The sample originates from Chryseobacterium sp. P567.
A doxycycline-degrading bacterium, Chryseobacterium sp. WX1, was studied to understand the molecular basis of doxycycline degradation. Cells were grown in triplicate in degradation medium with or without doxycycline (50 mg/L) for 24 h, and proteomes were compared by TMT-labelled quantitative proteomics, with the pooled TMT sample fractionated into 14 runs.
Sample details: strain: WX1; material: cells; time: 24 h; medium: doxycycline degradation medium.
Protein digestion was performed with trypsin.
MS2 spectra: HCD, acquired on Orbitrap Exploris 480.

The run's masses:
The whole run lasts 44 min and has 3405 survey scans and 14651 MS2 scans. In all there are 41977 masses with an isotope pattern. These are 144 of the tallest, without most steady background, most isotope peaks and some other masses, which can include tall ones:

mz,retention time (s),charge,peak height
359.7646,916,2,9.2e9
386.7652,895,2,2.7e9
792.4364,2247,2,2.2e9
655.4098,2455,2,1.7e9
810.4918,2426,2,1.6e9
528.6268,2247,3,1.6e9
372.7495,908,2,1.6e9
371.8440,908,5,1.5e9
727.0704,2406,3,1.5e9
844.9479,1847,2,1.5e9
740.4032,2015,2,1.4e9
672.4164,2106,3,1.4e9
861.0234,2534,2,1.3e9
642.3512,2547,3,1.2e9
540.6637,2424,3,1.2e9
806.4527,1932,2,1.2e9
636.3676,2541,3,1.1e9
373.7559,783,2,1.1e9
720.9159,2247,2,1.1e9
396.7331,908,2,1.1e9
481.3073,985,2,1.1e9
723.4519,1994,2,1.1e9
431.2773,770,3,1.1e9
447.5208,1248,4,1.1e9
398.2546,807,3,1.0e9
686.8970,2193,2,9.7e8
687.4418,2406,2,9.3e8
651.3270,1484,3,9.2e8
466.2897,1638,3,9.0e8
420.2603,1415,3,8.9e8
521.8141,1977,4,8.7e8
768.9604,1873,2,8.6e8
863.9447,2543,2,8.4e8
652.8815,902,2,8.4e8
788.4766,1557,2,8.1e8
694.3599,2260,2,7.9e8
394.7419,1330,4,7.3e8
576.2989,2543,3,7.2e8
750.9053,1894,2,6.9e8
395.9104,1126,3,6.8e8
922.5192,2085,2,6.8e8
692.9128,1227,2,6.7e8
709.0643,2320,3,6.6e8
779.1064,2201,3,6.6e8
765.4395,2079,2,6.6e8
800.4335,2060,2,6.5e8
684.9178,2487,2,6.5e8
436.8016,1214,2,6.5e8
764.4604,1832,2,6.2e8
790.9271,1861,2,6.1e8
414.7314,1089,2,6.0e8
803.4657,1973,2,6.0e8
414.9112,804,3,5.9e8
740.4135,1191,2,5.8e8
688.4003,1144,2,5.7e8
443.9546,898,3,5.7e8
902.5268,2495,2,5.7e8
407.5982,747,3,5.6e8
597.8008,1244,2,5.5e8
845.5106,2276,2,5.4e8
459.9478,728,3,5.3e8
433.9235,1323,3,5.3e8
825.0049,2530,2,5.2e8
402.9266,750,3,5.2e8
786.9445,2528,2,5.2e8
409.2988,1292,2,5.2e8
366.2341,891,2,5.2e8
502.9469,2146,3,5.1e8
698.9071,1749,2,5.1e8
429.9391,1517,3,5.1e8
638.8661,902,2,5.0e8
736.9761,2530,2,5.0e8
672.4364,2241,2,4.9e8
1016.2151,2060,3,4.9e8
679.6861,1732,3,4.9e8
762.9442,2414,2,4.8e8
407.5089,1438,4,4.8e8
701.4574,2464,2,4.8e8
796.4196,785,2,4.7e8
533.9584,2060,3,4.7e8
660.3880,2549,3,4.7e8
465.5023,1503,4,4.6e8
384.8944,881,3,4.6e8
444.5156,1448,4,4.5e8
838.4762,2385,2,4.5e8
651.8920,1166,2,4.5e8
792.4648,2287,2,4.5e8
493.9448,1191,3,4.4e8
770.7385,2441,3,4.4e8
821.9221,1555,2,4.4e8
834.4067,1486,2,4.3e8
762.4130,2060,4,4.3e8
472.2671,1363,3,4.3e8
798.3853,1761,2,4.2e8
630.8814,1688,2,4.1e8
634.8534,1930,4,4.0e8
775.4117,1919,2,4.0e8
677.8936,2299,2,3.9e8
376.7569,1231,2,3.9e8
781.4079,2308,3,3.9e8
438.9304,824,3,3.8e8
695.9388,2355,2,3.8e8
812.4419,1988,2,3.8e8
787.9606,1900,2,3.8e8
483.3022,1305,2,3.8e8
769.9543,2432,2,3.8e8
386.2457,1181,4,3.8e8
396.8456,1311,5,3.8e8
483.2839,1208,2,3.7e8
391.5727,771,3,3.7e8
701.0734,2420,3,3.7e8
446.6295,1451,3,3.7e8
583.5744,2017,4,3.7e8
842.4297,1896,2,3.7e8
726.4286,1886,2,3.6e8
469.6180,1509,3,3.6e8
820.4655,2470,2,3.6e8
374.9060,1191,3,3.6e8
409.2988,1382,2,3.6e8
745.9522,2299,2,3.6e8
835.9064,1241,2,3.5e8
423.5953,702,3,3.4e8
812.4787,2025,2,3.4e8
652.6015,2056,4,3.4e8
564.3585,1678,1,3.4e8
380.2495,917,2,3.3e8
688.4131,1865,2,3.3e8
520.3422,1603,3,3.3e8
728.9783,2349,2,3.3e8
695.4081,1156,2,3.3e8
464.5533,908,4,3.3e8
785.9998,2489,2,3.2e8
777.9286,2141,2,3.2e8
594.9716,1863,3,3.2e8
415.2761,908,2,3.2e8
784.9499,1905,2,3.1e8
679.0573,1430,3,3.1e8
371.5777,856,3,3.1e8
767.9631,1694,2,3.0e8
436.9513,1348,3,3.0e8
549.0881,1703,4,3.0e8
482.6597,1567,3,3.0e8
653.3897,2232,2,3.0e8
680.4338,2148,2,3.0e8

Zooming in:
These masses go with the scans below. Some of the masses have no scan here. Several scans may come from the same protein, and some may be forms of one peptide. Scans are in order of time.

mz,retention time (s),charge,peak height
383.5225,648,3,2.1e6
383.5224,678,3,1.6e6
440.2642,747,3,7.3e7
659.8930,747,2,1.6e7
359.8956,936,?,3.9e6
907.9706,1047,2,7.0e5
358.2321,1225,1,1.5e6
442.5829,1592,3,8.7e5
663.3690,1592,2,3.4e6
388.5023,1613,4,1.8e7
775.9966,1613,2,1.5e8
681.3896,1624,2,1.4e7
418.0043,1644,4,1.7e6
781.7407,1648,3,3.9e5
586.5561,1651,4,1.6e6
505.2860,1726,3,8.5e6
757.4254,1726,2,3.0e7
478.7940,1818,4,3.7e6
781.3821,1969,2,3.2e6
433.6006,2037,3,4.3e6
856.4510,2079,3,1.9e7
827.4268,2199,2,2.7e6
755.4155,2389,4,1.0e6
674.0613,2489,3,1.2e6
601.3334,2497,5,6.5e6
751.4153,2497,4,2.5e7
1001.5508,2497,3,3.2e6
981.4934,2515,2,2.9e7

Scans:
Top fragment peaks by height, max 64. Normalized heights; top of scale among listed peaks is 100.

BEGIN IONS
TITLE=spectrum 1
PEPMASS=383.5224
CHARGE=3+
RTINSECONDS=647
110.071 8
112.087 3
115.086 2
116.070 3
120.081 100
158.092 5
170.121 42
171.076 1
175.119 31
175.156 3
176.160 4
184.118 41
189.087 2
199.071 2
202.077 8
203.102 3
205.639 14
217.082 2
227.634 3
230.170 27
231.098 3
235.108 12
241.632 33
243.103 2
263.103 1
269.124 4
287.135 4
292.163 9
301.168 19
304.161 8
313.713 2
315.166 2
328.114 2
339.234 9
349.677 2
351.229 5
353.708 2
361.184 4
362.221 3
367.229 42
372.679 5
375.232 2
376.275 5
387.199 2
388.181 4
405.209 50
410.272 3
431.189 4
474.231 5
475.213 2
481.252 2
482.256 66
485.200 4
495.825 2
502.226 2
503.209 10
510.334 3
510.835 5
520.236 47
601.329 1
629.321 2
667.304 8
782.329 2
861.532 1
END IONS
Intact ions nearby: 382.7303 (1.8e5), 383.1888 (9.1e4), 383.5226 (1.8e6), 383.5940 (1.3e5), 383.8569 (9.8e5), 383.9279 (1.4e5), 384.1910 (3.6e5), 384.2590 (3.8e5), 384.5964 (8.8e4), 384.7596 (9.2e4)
Assigned peaks:
mz,ion
120.081,F immonium
482.256,b2
405.209,y3
520.236,y4
367.229,b1
184.118,b1++
241.632,b2++
175.119,y1
230.170,whole tag
235.108,int. DF-CO
503.209,y4-NH3
339.234,a1
110.071,H immonium
304.161,y2
667.304,y5
372.679,b4++
158.092,y1-NH3
287.135,y2-NH3
388.181,y3-NH3
231.098,int. TE
112.087,R-NH3 immonium
203.102,int. TE-CO
629.321,b3
199.071,int. N(+0.98)T-H2O
315.166,b3++
502.226,y4-H2O
189.087,int. N(+0.98)T-CO
387.199,y3-H2O
782.329,y6
217.082,int. N(+0.98)T
263.103,int. DF
601.329,a3
Assignment: (+229.16)-HDFN(+0.98)TER
Posterior probability: 99%
Source protein: Small ribosomal subunit protein uS15 (rpsO, A0A411DQR4, Chryseobacterium indologenes)

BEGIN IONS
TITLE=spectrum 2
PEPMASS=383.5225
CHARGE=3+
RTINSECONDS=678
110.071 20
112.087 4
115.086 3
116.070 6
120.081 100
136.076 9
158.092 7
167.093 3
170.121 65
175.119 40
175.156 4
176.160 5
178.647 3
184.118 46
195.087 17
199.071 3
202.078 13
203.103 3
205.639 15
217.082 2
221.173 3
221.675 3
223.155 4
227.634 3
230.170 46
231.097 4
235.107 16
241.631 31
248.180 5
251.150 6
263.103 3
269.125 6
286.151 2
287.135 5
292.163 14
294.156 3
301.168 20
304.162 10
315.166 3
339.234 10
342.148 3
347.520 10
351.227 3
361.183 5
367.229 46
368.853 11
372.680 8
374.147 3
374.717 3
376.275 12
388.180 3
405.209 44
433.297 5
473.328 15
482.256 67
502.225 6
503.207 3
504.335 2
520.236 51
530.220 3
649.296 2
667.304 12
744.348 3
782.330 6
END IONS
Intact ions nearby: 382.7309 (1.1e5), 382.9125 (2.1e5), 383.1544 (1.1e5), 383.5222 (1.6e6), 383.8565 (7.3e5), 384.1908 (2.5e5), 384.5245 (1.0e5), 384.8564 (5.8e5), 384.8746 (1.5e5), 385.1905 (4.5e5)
Same precursor as scan 1. Shared peaks include scan 1's b3++, b4++, y1, y2, y3, y4, y5 and y6.
Assigned peaks:
mz,ion
120.081,F immonium
482.256,b2
520.236,y4
367.229,b1
230.170,whole tag
184.118,b1++
405.209,y3
175.119,y1
241.631,b2++
110.071,H immonium
235.107,int. DF-CO
667.304,y5
339.234,a1
304.162,y2
372.680,b4++
158.092,y1-NH3
502.225,y4-H2O
782.330,y6
287.135,y2-NH3
112.087,R-NH3 immonium
231.097,int. TE
744.348,b4
503.207,y4-NH3
263.103,int. DF
388.180,y3-NH3
199.071,int. N(+0.98)T-H2O
203.103,int. TE-CO
315.166,b3++
649.296,y5-H2O
217.082,int. N(+0.98)T
286.151,y2-H2O
Assignment: (+229.16)-HDFN(+0.98)TER
Posterior probability: 99%
Source protein: Small ribosomal subunit protein uS15 (rpsO, A0A411DQR4, Chryseobacterium indologenes)

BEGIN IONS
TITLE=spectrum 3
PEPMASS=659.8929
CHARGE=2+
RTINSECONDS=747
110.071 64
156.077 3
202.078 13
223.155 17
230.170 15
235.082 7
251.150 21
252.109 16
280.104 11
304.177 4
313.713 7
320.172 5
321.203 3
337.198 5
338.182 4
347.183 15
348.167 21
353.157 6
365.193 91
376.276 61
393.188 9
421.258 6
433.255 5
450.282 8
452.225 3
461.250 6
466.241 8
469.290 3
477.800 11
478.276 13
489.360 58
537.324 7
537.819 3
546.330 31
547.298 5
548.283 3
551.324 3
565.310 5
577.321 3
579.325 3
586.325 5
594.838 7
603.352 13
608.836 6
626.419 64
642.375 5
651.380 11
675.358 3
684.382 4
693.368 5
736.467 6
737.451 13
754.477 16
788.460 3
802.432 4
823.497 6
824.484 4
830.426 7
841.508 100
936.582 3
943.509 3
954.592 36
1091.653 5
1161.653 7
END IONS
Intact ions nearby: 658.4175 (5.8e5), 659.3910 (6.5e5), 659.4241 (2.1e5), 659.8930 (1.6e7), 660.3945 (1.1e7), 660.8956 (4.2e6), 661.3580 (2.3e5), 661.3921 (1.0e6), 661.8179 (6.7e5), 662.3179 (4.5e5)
Assigned peaks:
mz,ion
841.508,y5
365.193,b3
626.419,y3
110.071,H immonium
376.276,y1
489.360,y2
954.592,y6
546.330,y7++
348.167,b3-NH3
251.150,int. HL
223.155,int. HL-CO
754.477,y4
252.109,int. NH
230.170,whole tag
603.352,y8++
478.276,b4
737.451,y4-NH3
477.800,y6++
651.380,parent-NH3++
450.282,a4
466.241,int. HLSQ
594.838,y8-NH3++
830.426,b7
537.324,y7-H2O++
421.258,y5++
353.157,int. SQH
736.467,y4-H2O
823.497,y5-H2O
461.250,b4-NH3
693.368,b6
565.310,b5
337.198,a3
1091.653,y7
547.298,b5-H2O
802.432,a7
338.182,b6-H2O++
824.484,y5-NH3
943.509,b8
469.290,y6-NH3++
675.358,b6-H2O
548.283,b5-NH3
936.582,y6-H2O
452.225,int. NHLS
537.819,y7-NH3++
Assignment: INHLSQHLK(+229.16)
Posterior probability: 99%
Source protein: Small ribosomal subunit protein uS15 (rpsO, A0A411DQR4, Chryseobacterium indologenes)

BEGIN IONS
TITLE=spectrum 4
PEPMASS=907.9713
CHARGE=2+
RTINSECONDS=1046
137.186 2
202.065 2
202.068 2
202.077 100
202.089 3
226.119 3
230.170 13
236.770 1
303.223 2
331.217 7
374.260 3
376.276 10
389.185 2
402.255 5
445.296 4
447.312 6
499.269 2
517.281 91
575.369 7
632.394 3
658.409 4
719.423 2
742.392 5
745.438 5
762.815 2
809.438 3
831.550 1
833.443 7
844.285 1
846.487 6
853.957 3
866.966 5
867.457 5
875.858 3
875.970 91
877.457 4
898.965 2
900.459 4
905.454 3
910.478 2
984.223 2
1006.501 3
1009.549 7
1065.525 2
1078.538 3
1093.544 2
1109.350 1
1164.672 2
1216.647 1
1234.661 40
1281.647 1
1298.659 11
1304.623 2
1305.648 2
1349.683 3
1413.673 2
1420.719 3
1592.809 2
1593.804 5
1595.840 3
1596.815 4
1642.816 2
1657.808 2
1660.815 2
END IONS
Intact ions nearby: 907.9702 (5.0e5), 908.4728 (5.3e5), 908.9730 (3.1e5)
Assigned peaks:
mz,ion
517.281,b3
875.970,parent-CH4SO++
1234.661,y9-CH4SO
230.170,whole tag
1298.659,y9
376.276,y1
331.217,b1
575.369,y3
1009.549,y7-CH4SO
447.312,y2
846.487,y6-CH4SO
402.255,b2
745.438,y5-CH4SO
742.392,b5
658.409,y4-CH4SO
877.457,a6
1006.501,b7
374.260,a2
1420.719,y11-CH4SO
809.438,y5
1349.683,y10-CH4SO
905.454,b6
1304.623,b10-CH4SO
1093.544,b8
499.269,b3-H2O
910.478,y6
898.965,parent-H2O++
1413.673,y10
303.223,a1
Assignment: (+229.16)-TADPQYTSM(+15.99)QAK(+229.16)
Posterior probability: 99%
Source protein: Dipeptidyl-peptidase (EU348_11795, A0A411DN70, Chryseobacterium indologenes)

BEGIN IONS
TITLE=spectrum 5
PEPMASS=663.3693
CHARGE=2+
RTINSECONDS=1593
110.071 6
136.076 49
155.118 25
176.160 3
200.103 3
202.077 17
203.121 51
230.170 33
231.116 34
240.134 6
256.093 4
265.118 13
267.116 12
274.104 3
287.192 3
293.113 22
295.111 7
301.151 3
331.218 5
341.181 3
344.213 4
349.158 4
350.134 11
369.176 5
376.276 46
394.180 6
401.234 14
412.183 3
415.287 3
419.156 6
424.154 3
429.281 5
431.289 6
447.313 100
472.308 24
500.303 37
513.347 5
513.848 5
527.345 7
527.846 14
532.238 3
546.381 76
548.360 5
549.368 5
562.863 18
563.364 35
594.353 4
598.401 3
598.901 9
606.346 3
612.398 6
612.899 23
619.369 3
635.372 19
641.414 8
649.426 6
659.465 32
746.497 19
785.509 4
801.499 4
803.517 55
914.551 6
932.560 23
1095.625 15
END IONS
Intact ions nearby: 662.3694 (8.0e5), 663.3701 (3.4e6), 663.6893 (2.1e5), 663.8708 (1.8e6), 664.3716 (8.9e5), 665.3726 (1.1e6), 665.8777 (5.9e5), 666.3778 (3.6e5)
Assigned peaks:
mz,ion
447.313,y2
546.381,y3
803.517,y6
203.121,a2
136.076,Y immonium
376.276,y1
231.116,b2
230.170,whole tag
659.465,y4
932.560,y7
293.113,int. YE
746.497,y5
1095.625,y8
265.118,int. YE-CO
267.116,int. MY-CO
350.134,int. YEG
295.111,int. MY
394.180,b3
914.551,y7-H2O
256.093,int. EGS-H2O
785.509,y6-H2O
424.154,int. MYE
274.104,int. EGS
Assignment: VMYEGSLVAK(+229.16)
Posterior probability: 99%
Source protein: Dipeptidyl-peptidase (EU348_11795, A0A411DN70, Chryseobacterium indologenes)

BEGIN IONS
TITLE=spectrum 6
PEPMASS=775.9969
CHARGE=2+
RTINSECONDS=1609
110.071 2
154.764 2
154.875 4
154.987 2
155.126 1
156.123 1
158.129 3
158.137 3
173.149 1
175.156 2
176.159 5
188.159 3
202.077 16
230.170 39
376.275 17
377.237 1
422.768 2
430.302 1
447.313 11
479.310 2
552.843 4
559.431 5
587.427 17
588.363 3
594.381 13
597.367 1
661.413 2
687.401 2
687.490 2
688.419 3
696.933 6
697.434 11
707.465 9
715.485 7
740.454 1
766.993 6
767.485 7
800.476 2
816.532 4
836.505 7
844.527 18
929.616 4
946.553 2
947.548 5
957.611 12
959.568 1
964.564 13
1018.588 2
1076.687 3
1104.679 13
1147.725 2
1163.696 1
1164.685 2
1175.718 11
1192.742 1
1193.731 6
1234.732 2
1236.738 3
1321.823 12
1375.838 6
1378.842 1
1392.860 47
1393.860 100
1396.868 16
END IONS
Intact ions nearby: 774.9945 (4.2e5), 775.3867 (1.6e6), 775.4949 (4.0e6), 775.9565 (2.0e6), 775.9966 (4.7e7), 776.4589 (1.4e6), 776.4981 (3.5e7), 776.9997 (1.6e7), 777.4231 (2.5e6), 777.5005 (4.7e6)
Assigned peaks:
mz,ion
230.170,whole tag
844.527,b3
587.427,b1
376.275,y1
594.381,y3
1104.679,b5
964.564,y6
957.611,b4
1175.718,b6
447.313,y2
707.465,y4
715.485,b2
836.505,y5
767.485,parent-NH3++
766.993,parent-H2O++
559.431,a1
816.532,a3
929.616,a4
552.843,b5++
1076.687,a5
588.363,b6++
946.553,y6-H2O
687.490,a2
1147.725,a6
479.310,b4++
Assignment: (+229.16)-K(+229.16)QEIFAK(+229.16)
Posterior probability: 99%
Source protein: Small ribosomal subunit protein uS15 (rpsO, A0A411DQR4, Chryseobacterium indologenes)

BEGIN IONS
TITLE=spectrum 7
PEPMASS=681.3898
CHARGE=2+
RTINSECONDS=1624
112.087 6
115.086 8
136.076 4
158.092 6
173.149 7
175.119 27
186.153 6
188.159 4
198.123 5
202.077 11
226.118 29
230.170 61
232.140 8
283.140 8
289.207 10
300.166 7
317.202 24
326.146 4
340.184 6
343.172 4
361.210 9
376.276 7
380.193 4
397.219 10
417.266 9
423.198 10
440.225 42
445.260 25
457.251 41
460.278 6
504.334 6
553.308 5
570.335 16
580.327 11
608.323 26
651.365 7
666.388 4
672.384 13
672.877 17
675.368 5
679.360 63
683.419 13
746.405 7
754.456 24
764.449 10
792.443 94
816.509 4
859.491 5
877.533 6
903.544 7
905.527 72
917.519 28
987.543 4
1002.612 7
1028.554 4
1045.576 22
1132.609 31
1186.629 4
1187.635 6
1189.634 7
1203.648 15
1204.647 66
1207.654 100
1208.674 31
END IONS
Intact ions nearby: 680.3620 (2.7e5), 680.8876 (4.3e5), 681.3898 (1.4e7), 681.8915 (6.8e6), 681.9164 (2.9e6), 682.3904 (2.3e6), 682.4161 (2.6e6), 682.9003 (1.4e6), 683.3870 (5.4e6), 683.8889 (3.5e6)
Assigned peaks:
mz,ion
792.443,b5
905.527,b6
679.360,b4
230.170,whole tag
440.225,y4-NH3
457.251,y4
226.118,int. PQ
917.519,y8
175.119,y1
608.323,b3
445.260,b2
754.456,y7
317.202,b1
1045.576,y9
672.877,parent-NH3++
570.335,y5
672.384,parent-H2O++
683.419,y6
580.327,a3
764.449,a5
289.207,a1
417.266,a2
232.140,y2
283.140,int. PQG
651.365,a4
112.087,R-NH3 immonium
877.533,a6
158.092,y1-NH3
198.123,int. PQ-CO
553.308,y5-NH3
1028.554,y9-NH3
666.388,y6-NH3
343.172,y3-NH3
136.076,Y immonium
Assignment: (+229.16)-SQYALLPQGR
Posterior probability: 99%
Source protein: Succinate dehydrogenase/fumarate reductase iron-sulfur subunit (EU348_02090, A0A411DIA9, Chryseobacterium indologenes)

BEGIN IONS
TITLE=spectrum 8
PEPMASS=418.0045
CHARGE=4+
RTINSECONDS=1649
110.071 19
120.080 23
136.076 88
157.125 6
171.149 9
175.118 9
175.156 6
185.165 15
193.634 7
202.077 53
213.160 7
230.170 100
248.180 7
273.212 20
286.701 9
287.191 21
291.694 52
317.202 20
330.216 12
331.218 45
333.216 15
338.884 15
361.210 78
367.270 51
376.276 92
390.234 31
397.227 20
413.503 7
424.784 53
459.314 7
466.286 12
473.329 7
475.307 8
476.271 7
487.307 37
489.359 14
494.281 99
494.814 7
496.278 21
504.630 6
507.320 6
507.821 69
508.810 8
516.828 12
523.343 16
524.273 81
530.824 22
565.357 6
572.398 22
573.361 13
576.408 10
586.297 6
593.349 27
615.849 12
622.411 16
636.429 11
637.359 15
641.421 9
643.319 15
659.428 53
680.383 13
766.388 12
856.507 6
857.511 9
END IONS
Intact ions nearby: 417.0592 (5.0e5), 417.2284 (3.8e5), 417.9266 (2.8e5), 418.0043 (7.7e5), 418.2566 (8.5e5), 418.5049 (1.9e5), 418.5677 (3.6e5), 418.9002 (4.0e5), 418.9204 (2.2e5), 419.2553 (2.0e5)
Assigned peaks:
mz,ion
230.170,whole tag
376.276,y1
136.076,Y immonium
524.273,b2
361.210,b1
507.821,y5-H2O++
424.784,y3++
367.270,y2++
496.278,a2
637.359,b3
333.216,a1
516.828,y5++
475.307,y4++
413.503,parent-H2O++++
Assignment: (+229.16)-MYLT(-18.01)TDK(+229.16)K(+229.16)
Posterior probability: 80%
Not ruled out: (+229.16)-MYLTT(-18.01)DK(+229.16)K(+229.16) (confidence 10%)
The peaks do not settle the modification site.
Source protein: Small ribosomal subunit protein uS15 (rpsO, A0A411DQR4, Chryseobacterium indologenes)

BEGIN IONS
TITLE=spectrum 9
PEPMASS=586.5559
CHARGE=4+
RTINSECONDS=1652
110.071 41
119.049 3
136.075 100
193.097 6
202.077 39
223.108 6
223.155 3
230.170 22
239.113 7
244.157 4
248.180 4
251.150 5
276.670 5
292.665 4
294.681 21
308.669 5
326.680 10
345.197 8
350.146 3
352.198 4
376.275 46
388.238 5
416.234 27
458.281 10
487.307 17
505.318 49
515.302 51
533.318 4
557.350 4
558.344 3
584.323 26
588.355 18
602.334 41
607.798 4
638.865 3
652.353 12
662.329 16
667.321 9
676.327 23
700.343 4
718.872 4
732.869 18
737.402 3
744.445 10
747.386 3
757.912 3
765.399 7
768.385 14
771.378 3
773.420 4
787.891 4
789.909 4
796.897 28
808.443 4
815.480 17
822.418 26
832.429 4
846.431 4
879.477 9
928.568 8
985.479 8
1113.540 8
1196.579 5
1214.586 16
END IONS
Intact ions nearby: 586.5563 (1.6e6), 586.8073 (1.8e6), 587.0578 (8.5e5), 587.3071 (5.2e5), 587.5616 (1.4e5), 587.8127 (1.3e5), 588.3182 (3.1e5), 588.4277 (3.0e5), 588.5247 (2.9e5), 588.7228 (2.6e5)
Assigned peaks:
mz,ion
136.075,Y immonium
515.302,b3
505.318,y2
376.275,y1
110.071,H immonium
602.334,b4
796.897,b13++
416.234,b2
584.323,b4-H2O
822.418,b6
676.327,b10++
230.170,whole tag
294.681,y3-CH4SO++
732.869,b11++
588.355,y3-CH4SO
487.307,a3
815.480,y6-CH4SO
1214.586,b9
768.385,b12++
652.353,y3
744.445,y5-CH4SO
326.680,y3++
667.321,b10-H2O++
879.477,y6
345.197,b1
985.479,b7
1113.540,b8
928.568,y7-CH4SO
239.113,int. TH
765.399,b5
388.238,a2
1196.579,b9-H2O
251.150,int. HL
808.443,y5
787.891,b13-H2O++
846.431,b14++
789.909,y12++
352.198,int. THL
244.157,y2-H2O++
737.402,a5
747.386,b5-H2O
757.912,y12-CH4SO++
223.155,int. HL-CO
Assignment: (+229.16)-DAVSYGYQTHLAGVM(+15.99)EK(+229.16)
Posterior probability: 99%
Source protein: Dipeptidyl-peptidase (EU348_11795, A0A411DN70, Chryseobacterium indologenes)

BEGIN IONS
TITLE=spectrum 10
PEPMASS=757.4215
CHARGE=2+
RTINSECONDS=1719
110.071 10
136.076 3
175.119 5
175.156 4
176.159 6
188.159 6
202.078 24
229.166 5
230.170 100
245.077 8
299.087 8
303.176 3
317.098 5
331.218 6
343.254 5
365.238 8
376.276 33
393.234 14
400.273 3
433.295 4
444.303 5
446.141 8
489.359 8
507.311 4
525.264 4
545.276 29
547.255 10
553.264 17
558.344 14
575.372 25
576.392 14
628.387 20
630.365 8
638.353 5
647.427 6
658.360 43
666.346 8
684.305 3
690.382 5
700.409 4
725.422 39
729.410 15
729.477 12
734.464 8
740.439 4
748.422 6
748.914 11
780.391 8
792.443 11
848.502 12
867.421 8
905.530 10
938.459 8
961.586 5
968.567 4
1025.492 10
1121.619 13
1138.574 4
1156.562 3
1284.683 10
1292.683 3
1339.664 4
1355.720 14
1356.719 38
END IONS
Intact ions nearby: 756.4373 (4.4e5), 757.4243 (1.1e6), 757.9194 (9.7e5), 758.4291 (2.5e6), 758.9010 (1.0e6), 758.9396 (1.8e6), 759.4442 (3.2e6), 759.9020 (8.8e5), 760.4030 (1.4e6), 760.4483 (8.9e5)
Assigned peaks:
mz,ion
230.170,whole tag
376.276,y1
553.264,b2
393.234,b1
576.392,y3
1121.619,y8
848.502,y6
748.914,parent-NH3++
1025.492,b7
734.464,y5
867.421,b5
938.459,b6
365.238,a1
489.359,y2
666.346,b3
780.391,b4
748.422,parent-H2O++
647.427,y4
638.353,a3
961.586,y7
1138.574,b8
525.264,a2
136.076,Y immonium
Assignment: (+229.16)-YC(+57.02)INSASLK(+229.16)
Posterior probability: 90%
Source protein: Multifunctional fusion protein (msrB, A0A411DLF3, Chryseobacterium indologenes)

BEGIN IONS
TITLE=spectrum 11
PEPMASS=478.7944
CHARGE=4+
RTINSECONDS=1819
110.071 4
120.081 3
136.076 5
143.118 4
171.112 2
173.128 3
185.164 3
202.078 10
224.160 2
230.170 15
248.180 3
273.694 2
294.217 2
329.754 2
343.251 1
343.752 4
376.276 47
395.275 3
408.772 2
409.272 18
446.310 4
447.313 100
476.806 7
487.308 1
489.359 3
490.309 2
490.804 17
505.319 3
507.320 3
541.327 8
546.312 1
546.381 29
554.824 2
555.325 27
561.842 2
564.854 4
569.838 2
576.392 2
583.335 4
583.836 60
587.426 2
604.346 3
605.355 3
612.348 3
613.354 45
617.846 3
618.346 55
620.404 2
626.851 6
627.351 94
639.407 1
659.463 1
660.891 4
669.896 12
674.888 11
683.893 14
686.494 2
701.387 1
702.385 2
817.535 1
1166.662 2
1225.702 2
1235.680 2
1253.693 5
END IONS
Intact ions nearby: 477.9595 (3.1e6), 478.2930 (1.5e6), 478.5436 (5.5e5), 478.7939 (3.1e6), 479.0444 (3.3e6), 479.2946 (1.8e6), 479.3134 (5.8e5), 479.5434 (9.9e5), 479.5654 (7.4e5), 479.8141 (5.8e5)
Relative to scan 5, this peptide measures about 586.42 Da heavier. Recurring here: that scan's y1, y2, y3 and y4. Moved by the same mass: scan 5's b2 to 817.535 (b3 here).
Assigned peaks:
mz,ion
447.313,y2
627.351,b7++
583.836,b6++
618.346,b7-H2O++
376.276,y1
546.381,y3
555.325,b5++
409.272,b3++
490.804,b4++
230.170,whole tag
683.893,b8++
674.888,b8-H2O++
136.076,Y immonium
1253.693,b7
343.752,b2++
143.118,int. VA-CO
171.112,int. VA
224.160,y2++
294.217,b1++
587.426,b1
1235.680,b7-H2O
273.694,y3++
1225.702,a7
1166.662,b6
686.494,b2
817.535,b3
659.463,y4
Assignment: (+229.16)-K(+229.16)VMYEGSLVAK(+229.16)
Posterior probability: 99%
Source protein: Dipeptidyl-peptidase (EU348_11795, A0A411DN70, Chryseobacterium indologenes)

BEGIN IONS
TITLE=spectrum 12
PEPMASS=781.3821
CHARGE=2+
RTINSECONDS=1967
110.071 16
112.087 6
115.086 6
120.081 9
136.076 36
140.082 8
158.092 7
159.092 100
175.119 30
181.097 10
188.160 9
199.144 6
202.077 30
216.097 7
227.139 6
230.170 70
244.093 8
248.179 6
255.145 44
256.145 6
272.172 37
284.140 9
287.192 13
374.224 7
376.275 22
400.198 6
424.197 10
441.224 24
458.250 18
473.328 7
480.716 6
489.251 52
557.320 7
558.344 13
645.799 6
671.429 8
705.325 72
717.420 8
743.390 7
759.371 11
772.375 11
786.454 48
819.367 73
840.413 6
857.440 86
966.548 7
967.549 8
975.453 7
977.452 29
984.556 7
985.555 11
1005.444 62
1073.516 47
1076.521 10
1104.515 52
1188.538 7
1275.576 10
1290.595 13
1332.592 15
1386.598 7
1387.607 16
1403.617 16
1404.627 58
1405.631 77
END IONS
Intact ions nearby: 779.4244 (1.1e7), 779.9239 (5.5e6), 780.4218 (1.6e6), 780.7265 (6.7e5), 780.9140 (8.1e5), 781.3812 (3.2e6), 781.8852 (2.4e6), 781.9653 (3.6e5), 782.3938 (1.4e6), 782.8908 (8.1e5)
Assigned peaks:
mz,ion
159.092,W immonium
857.440,y6
819.367,b6
705.325,b5
230.170,whole tag
1005.444,b7
1104.515,b8
489.251,b3
1073.516,y8
255.145,y2-NH3
272.172,y2
175.119,y1
977.452,a7
441.224,y3-NH3
458.250,y3
287.192,b1
1290.595,b9
772.375,parent-H2O++
1076.521,a8
1275.576,y10
284.140,int. WP
557.320,y4
158.092,y1-NH3
374.224,b2
1188.538,y9
840.413,y6-NH3
400.198,int. NWV
256.145,int. WP-CO
112.087,R-NH3 immonium
Assignment: (+229.16)-GSDTDNWVWPR
Posterior probability: 99%
Source protein: Dipeptidyl-peptidase (EU348_11795, A0A411DN70, Chryseobacterium indologenes)

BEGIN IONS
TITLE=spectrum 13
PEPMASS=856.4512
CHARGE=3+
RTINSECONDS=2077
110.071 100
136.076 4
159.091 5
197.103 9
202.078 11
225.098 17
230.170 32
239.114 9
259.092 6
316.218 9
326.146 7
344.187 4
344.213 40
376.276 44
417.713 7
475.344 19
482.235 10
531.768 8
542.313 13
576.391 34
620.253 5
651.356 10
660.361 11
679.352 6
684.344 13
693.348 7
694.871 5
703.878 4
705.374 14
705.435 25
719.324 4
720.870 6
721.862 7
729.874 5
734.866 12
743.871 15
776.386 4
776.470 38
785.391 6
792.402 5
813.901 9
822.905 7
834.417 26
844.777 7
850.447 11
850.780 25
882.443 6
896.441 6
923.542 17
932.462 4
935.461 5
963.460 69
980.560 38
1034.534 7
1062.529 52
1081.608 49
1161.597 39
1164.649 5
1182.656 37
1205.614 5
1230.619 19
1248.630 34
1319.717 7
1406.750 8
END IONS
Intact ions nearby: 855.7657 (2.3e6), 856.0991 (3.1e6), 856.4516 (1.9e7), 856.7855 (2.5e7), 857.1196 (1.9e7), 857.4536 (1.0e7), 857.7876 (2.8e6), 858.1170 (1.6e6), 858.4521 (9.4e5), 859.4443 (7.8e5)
Assigned peaks:
mz,ion
110.071,H immonium
963.460,b6
1062.529,b7
1081.608,y8
376.276,y1
344.213,b1
1161.597,b8
980.560,y7
776.470,y5
1182.656,y9
576.391,y3
1248.630,b9
230.170,whole tag
834.417,b5
850.780,parent-NH3+++
705.435,y4
1230.619,b9-H2O
475.344,y2
225.098,int. SH
923.542,y6
743.871,b11++
705.374,b4
684.344,b10-H2O++
542.313,b3
734.866,b11-H2O++
850.447,parent-H2O+++
660.361,y10++
651.356,y10-H2O++
813.901,b13-H2O++
239.114,int. HT
197.103,int. SH-CO
316.218,a1
1406.750,y11
693.348,b10++
1319.717,y10
822.905,b13++
326.146,int. SHT
1034.534,a7
785.391,b12-H2O++
896.441,b14++
259.092,int. EE
1164.649,y9-H2O
935.461,a6
620.253,int. PTYEE
694.871,y11-H2O++
719.324,int. PTYEEV
703.878,y11++
136.076,Y immonium
Assignment: (+229.16)-NPTYEEVVSHTTGFAETVK(+229.16)
Posterior probability: 99%
Source protein: Multifunctional fusion protein (msrB, A0A411DLF3, Chryseobacterium indologenes)

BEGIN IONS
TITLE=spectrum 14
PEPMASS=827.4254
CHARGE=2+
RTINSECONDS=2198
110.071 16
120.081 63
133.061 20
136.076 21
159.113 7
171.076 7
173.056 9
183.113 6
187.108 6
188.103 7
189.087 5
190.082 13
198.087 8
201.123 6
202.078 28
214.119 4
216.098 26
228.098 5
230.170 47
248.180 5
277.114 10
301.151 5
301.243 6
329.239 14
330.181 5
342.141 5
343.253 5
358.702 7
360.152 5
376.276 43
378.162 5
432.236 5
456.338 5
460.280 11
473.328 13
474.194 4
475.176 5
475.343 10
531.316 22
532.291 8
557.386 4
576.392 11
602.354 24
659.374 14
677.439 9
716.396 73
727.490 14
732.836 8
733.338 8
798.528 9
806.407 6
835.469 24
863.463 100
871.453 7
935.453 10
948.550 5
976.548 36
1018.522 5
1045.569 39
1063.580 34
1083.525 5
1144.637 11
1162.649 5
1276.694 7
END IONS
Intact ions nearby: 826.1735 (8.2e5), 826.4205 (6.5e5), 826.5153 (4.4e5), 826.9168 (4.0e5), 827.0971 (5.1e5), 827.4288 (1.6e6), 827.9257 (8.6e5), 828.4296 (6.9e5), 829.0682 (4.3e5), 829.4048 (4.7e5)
Assigned peaks:
mz,ion
863.463,b7
716.396,b6
120.081,F immonium
230.170,whole tag
1045.569,b9-H2O
976.548,b8
1063.580,b9
216.098,int. NT
835.469,a7
602.354,b4
531.316,b3
133.061,y1
659.374,b5
329.239,b1
190.082,y2
460.280,b2
1144.637,b10-H2O
277.114,y3
173.056,y2-NH3
198.087,int. NT-H2O
159.113,int. SV-CO
188.103,int. NT-CO
171.076,int. TS-H2O
1276.694,b11
187.108,int. SV
201.123,int. IS
301.243,a1
183.113,int. IS-H2O
378.162,y4
475.176,y5-NH3
948.550,a8
189.087,int. TS
1162.649,b10
360.152,y4-H2O
301.151,int. SVN
214.119,int. VN
474.194,y5-H2O
Assignment: (+229.16)-VMAAGGFISVNTSGN
Posterior probability: 99%
Source protein: Succinate dehydrogenase/fumarate reductase iron-sulfur subunit (EU348_02090, A0A411DIA9, Chryseobacterium indologenes)

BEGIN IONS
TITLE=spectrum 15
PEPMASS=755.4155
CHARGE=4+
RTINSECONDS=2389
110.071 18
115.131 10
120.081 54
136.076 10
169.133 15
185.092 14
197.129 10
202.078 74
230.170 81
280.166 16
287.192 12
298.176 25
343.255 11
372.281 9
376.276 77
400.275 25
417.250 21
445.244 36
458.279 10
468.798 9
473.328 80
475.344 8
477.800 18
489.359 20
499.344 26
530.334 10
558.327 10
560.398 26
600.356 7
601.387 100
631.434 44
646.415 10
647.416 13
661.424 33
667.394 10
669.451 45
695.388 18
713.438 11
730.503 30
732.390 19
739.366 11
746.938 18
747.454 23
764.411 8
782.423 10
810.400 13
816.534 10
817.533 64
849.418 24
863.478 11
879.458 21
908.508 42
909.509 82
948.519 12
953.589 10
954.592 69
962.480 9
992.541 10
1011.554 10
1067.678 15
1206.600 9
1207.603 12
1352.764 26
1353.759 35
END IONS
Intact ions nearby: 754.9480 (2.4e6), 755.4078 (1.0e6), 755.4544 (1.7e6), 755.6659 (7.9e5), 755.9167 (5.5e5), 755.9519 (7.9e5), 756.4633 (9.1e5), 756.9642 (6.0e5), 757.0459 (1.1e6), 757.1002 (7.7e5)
Assigned peaks:
mz,ion
230.170,whole tag
473.328,y2
376.276,y1
120.081,F immonium
669.451,y4
879.458,b7
732.390,b6
992.541,b8
Assignment: (+229.16)-VM(+15.99)AAGGFISVNTSGNTLDANAIPVPK(+229.16)
Posterior probability: 60%
Source protein: Succinate dehydrogenase/fumarate reductase iron-sulfur subunit (EU348_02090, A0A411DIA9, Chryseobacterium indologenes), if the peptide is right

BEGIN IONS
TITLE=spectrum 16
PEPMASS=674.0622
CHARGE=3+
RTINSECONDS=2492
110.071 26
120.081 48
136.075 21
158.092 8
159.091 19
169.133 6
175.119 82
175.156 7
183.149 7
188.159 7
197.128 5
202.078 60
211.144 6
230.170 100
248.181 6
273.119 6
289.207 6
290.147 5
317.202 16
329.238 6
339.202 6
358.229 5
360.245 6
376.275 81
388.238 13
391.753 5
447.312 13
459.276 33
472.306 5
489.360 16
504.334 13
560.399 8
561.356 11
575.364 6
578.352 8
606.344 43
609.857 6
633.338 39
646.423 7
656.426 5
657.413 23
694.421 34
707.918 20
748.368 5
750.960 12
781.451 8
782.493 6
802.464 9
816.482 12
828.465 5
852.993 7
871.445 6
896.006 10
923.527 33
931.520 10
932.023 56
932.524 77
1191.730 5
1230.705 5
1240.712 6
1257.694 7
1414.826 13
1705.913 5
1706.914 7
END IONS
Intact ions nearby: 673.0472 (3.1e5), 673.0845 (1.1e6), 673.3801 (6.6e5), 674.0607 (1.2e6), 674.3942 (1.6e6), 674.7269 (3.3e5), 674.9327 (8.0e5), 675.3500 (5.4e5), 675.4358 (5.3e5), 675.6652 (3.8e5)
Assigned peaks:
mz,ion
230.170,whole tag
175.119,y1
120.081,F immonium
606.344,b4
633.338,y5
694.421,b9++
459.276,b3
923.527,b13++
707.918,y10++
317.202,b1
1414.826,y10
388.238,b2
816.482,b11++
750.960,b10++
802.464,b6
158.092,y1-NH3
578.352,a4
781.451,y11++
609.857,y8++
289.207,a1
360.245,a2
273.119,y2-NH3
782.493,int. PVIK(+229.16)D
748.368,y6
290.147,y2
Assignment: (+229.16)-SAAFPVIK(+229.16)DLMVDR
Posterior probability: 99%
Source protein: Succinate dehydrogenase/fumarate reductase iron-sulfur subunit (EU348_02090, A0A411DIA9, Chryseobacterium indologenes)

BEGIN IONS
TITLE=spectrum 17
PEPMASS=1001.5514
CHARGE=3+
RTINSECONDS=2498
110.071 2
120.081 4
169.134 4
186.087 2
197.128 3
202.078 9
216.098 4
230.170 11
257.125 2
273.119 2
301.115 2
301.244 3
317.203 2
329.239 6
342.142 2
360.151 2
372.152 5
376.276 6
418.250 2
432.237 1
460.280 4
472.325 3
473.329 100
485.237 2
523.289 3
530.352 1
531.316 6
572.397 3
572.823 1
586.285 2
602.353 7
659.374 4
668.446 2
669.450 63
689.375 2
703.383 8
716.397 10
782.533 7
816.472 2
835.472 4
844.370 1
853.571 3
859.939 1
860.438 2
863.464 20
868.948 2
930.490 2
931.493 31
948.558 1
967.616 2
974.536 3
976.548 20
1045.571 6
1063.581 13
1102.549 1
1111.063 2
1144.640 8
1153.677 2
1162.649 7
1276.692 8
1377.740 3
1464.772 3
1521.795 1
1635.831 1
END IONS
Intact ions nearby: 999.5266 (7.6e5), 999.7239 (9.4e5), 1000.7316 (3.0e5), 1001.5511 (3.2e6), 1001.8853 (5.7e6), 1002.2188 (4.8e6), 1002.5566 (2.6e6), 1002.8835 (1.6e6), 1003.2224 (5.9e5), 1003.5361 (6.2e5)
Compared with scan 14, this peptide measures about 1348.80 Da heavier. The peaks in common include that scan's b4, b5, b6, b7, b8, b9, b10 and b11.
Assigned peaks:
mz,ion
473.329,y2
669.450,y4
976.548,b8
863.464,b7
1063.581,b9
230.170,whole tag
716.397,b6
1144.640,b10-H2O
1276.692,b11
602.353,b4
782.533,y5
1162.649,b10
329.239,b1
531.316,b3
376.276,y1
1045.571,b9-H2O
372.152,int. DANA
169.134,int. PV-CO
216.098,int. NT
120.081,F immonium
659.374,b5
460.280,b2
835.472,a7
572.397,y3
1377.740,b12
197.128,int. PV
853.571,y6
301.244,a1
1464.772,b13
257.125,int. ANA
186.087,int. AN
360.151,int. NTSG
273.119,int. GNT
967.616,y7
301.115,int. DAN
1153.677,y9
1521.795,b14
1635.831,b15
948.558,a8
Assignment: (+229.16)-VMAAGGFISVNTSGNTLDANAIPVPK(+229.16)
Posterior probability: 99%
Source protein: Succinate dehydrogenase/fumarate reductase iron-sulfur subunit (EU348_02090, A0A411DIA9, Chryseobacterium indologenes)

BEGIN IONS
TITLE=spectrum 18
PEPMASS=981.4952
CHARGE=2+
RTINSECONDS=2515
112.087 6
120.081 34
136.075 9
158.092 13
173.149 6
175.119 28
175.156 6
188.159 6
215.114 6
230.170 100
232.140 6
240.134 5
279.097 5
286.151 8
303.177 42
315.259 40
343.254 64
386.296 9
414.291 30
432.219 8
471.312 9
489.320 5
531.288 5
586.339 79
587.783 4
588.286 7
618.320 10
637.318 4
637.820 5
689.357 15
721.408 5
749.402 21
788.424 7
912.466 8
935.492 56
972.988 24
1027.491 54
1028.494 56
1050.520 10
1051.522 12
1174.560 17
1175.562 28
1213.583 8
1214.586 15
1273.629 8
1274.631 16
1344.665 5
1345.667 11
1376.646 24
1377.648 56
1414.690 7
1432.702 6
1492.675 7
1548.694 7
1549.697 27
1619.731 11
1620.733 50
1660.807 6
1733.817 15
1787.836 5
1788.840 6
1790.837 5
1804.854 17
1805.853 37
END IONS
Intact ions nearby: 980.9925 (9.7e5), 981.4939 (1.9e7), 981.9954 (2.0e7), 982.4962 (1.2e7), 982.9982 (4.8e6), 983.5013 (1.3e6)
Assigned peaks:
mz,ion
230.170,whole tag
586.339,b4
343.254,b1
935.492,y9
1028.494,b7 iso1
1027.491,b7
303.177,y3
315.259,a1
120.081,F immonium
414.291,b2
175.119,y1
1376.646,y12
972.988,parent-NH3++
749.402,b5
1174.560,b8
689.357,y7
158.092,y1-NH3
1051.522,y10 iso1
1619.731,y15
618.320,y6
1050.520,y10
136.075,Y immonium
471.312,b3
386.296,a2
1273.629,b9
286.151,y3-NH3
912.466,b6
432.219,y4
1213.583,y11
1548.694,y14
788.424,y8
215.114,y2-NH3
232.140,y2
112.087,R-NH3 immonium
1344.665,b10
531.288,y5
279.097,int. DY
721.408,a5
Assignment: (+229.16)-LAGDYYDFVASVEAGR
Posterior probability: 99%
Source protein: Dipeptidyl-peptidase (EU348_11795, A0A411DN70, Chryseobacterium indologenes)

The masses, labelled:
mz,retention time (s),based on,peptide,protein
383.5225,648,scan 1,(+229.16)-HDFN(+0.98)TER,rpsO
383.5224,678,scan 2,(+229.16)-HDFN(+0.98)TER,rpsO
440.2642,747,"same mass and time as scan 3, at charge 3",INHLSQHLK(+229.16),rpsO
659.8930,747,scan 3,INHLSQHLK(+229.16),rpsO
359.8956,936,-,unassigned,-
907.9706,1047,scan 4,(+229.16)-TADPQYTSM(+15.99)QAK(+229.16),Dipeptidyl-peptidase (A0A411DN70)
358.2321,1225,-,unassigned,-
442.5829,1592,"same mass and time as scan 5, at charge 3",VMYEGSLVAK(+229.16),Dipeptidyl-peptidase (A0A411DN70)
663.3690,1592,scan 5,VMYEGSLVAK(+229.16),Dipeptidyl-peptidase (A0A411DN70)
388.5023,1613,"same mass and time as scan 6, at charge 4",(+229.16)-K(+229.16)QEIFAK(+229.16),rpsO
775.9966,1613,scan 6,(+229.16)-K(+229.16)QEIFAK(+229.16),rpsO
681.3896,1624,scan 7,(+229.16)-SQYALLPQGR,Succinate dehydrogenase/fumarate reductase iron-sulfur subunit (A0A411DIA9)
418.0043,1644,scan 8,(+229.16)-MYLT(-18.01)TDK(+229.16)K(+229.16) (site uncertain),rpsO
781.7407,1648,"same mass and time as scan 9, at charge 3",(+229.16)-DAVSYGYQTHLAGVM(+15.99)EK(+229.16),Dipeptidyl-peptidase (A0A411DN70)
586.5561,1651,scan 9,(+229.16)-DAVSYGYQTHLAGVM(+15.99)EK(+229.16),Dipeptidyl-peptidase (A0A411DN70)
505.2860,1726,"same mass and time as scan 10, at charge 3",(+229.16)-YC(+57.02)INSASLK(+229.16),msrB
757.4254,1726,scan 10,(+229.16)-YC(+57.02)INSASLK(+229.16),msrB
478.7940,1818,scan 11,(+229.16)-K(+229.16)VMYEGSLVAK(+229.16),Dipeptidyl-peptidase (A0A411DN70)
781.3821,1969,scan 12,(+229.16)-GSDTDNWVWPR,Dipeptidyl-peptidase (A0A411DN70)
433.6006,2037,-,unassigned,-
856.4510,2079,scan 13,(+229.16)-NPTYEEVVSHTTGFAETVK(+229.16),msrB
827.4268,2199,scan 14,(+229.16)-VMAAGGFISVNTSGN,Succinate dehydrogenase/fumarate reductase iron-sulfur subunit (A0A411DIA9)
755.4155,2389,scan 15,(+229.16)-VM(+15.99)AAGGFISVNTSGNTLDANAIPVPK(+229.16) (uncertain),"Succinate dehydrogenase/fumarate reductase iron-sulfur subunit (A0A411DIA9), if the peptide is right"
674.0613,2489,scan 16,(+229.16)-SAAFPVIK(+229.16)DLMVDR,Succinate dehydrogenase/fumarate reductase iron-sulfur subunit (A0A411DIA9)
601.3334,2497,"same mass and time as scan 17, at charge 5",(+229.16)-VMAAGGFISVNTSGNTLDANAIPVPK(+229.16),Succinate dehydrogenase/fumarate reductase iron-sulfur subunit (A0A411DIA9)
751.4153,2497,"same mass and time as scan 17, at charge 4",(+229.16)-VMAAGGFISVNTSGNTLDANAIPVPK(+229.16),Succinate dehydrogenase/fumarate reductase iron-sulfur subunit (A0A411DIA9)
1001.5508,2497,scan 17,(+229.16)-VMAAGGFISVNTSGNTLDANAIPVPK(+229.16),Succinate dehydrogenase/fumarate reductase iron-sulfur subunit (A0A411DIA9)
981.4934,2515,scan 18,(+229.16)-LAGDYYDFVASVEAGR,Dipeptidyl-peptidase (A0A411DN70)

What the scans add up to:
- Scans 1, 2, 3, 6 and 8: 4 peptides of Small ribosomal subunit protein uS15 (rpsO, A0A411DQR4, Chryseobacterium indologenes). These scans cover residues 1-14, 36-44 and 48-54 of its 89 residues.
- Scans 4, 5, 9, 11, 12 and 18: 6 peptides of Dipeptidyl-peptidase (EU348_11795, A0A411DN70, Chryseobacterium indologenes). These scans cover residues 204-214, 345-355, 395-410, 529-540 and 583-599 of its 712 residues.
- Scans 7, 14, 16 and 17: 4 peptides of Succinate dehydrogenase/fumarate reductase iron-sulfur subunit (EU348_02090, A0A411DIA9, Chryseobacterium indologenes). These scans cover residues 110-123, 129-154 and 190-199 of its 255 residues. Scan 15 may belong here too.
- Scans 10 and 13: 2 peptides of Multifunctional fusion protein (msrB, A0A411DLF3, Chryseobacterium indologenes). These scans cover residues 84-102 and 335-343 of its 365 residues.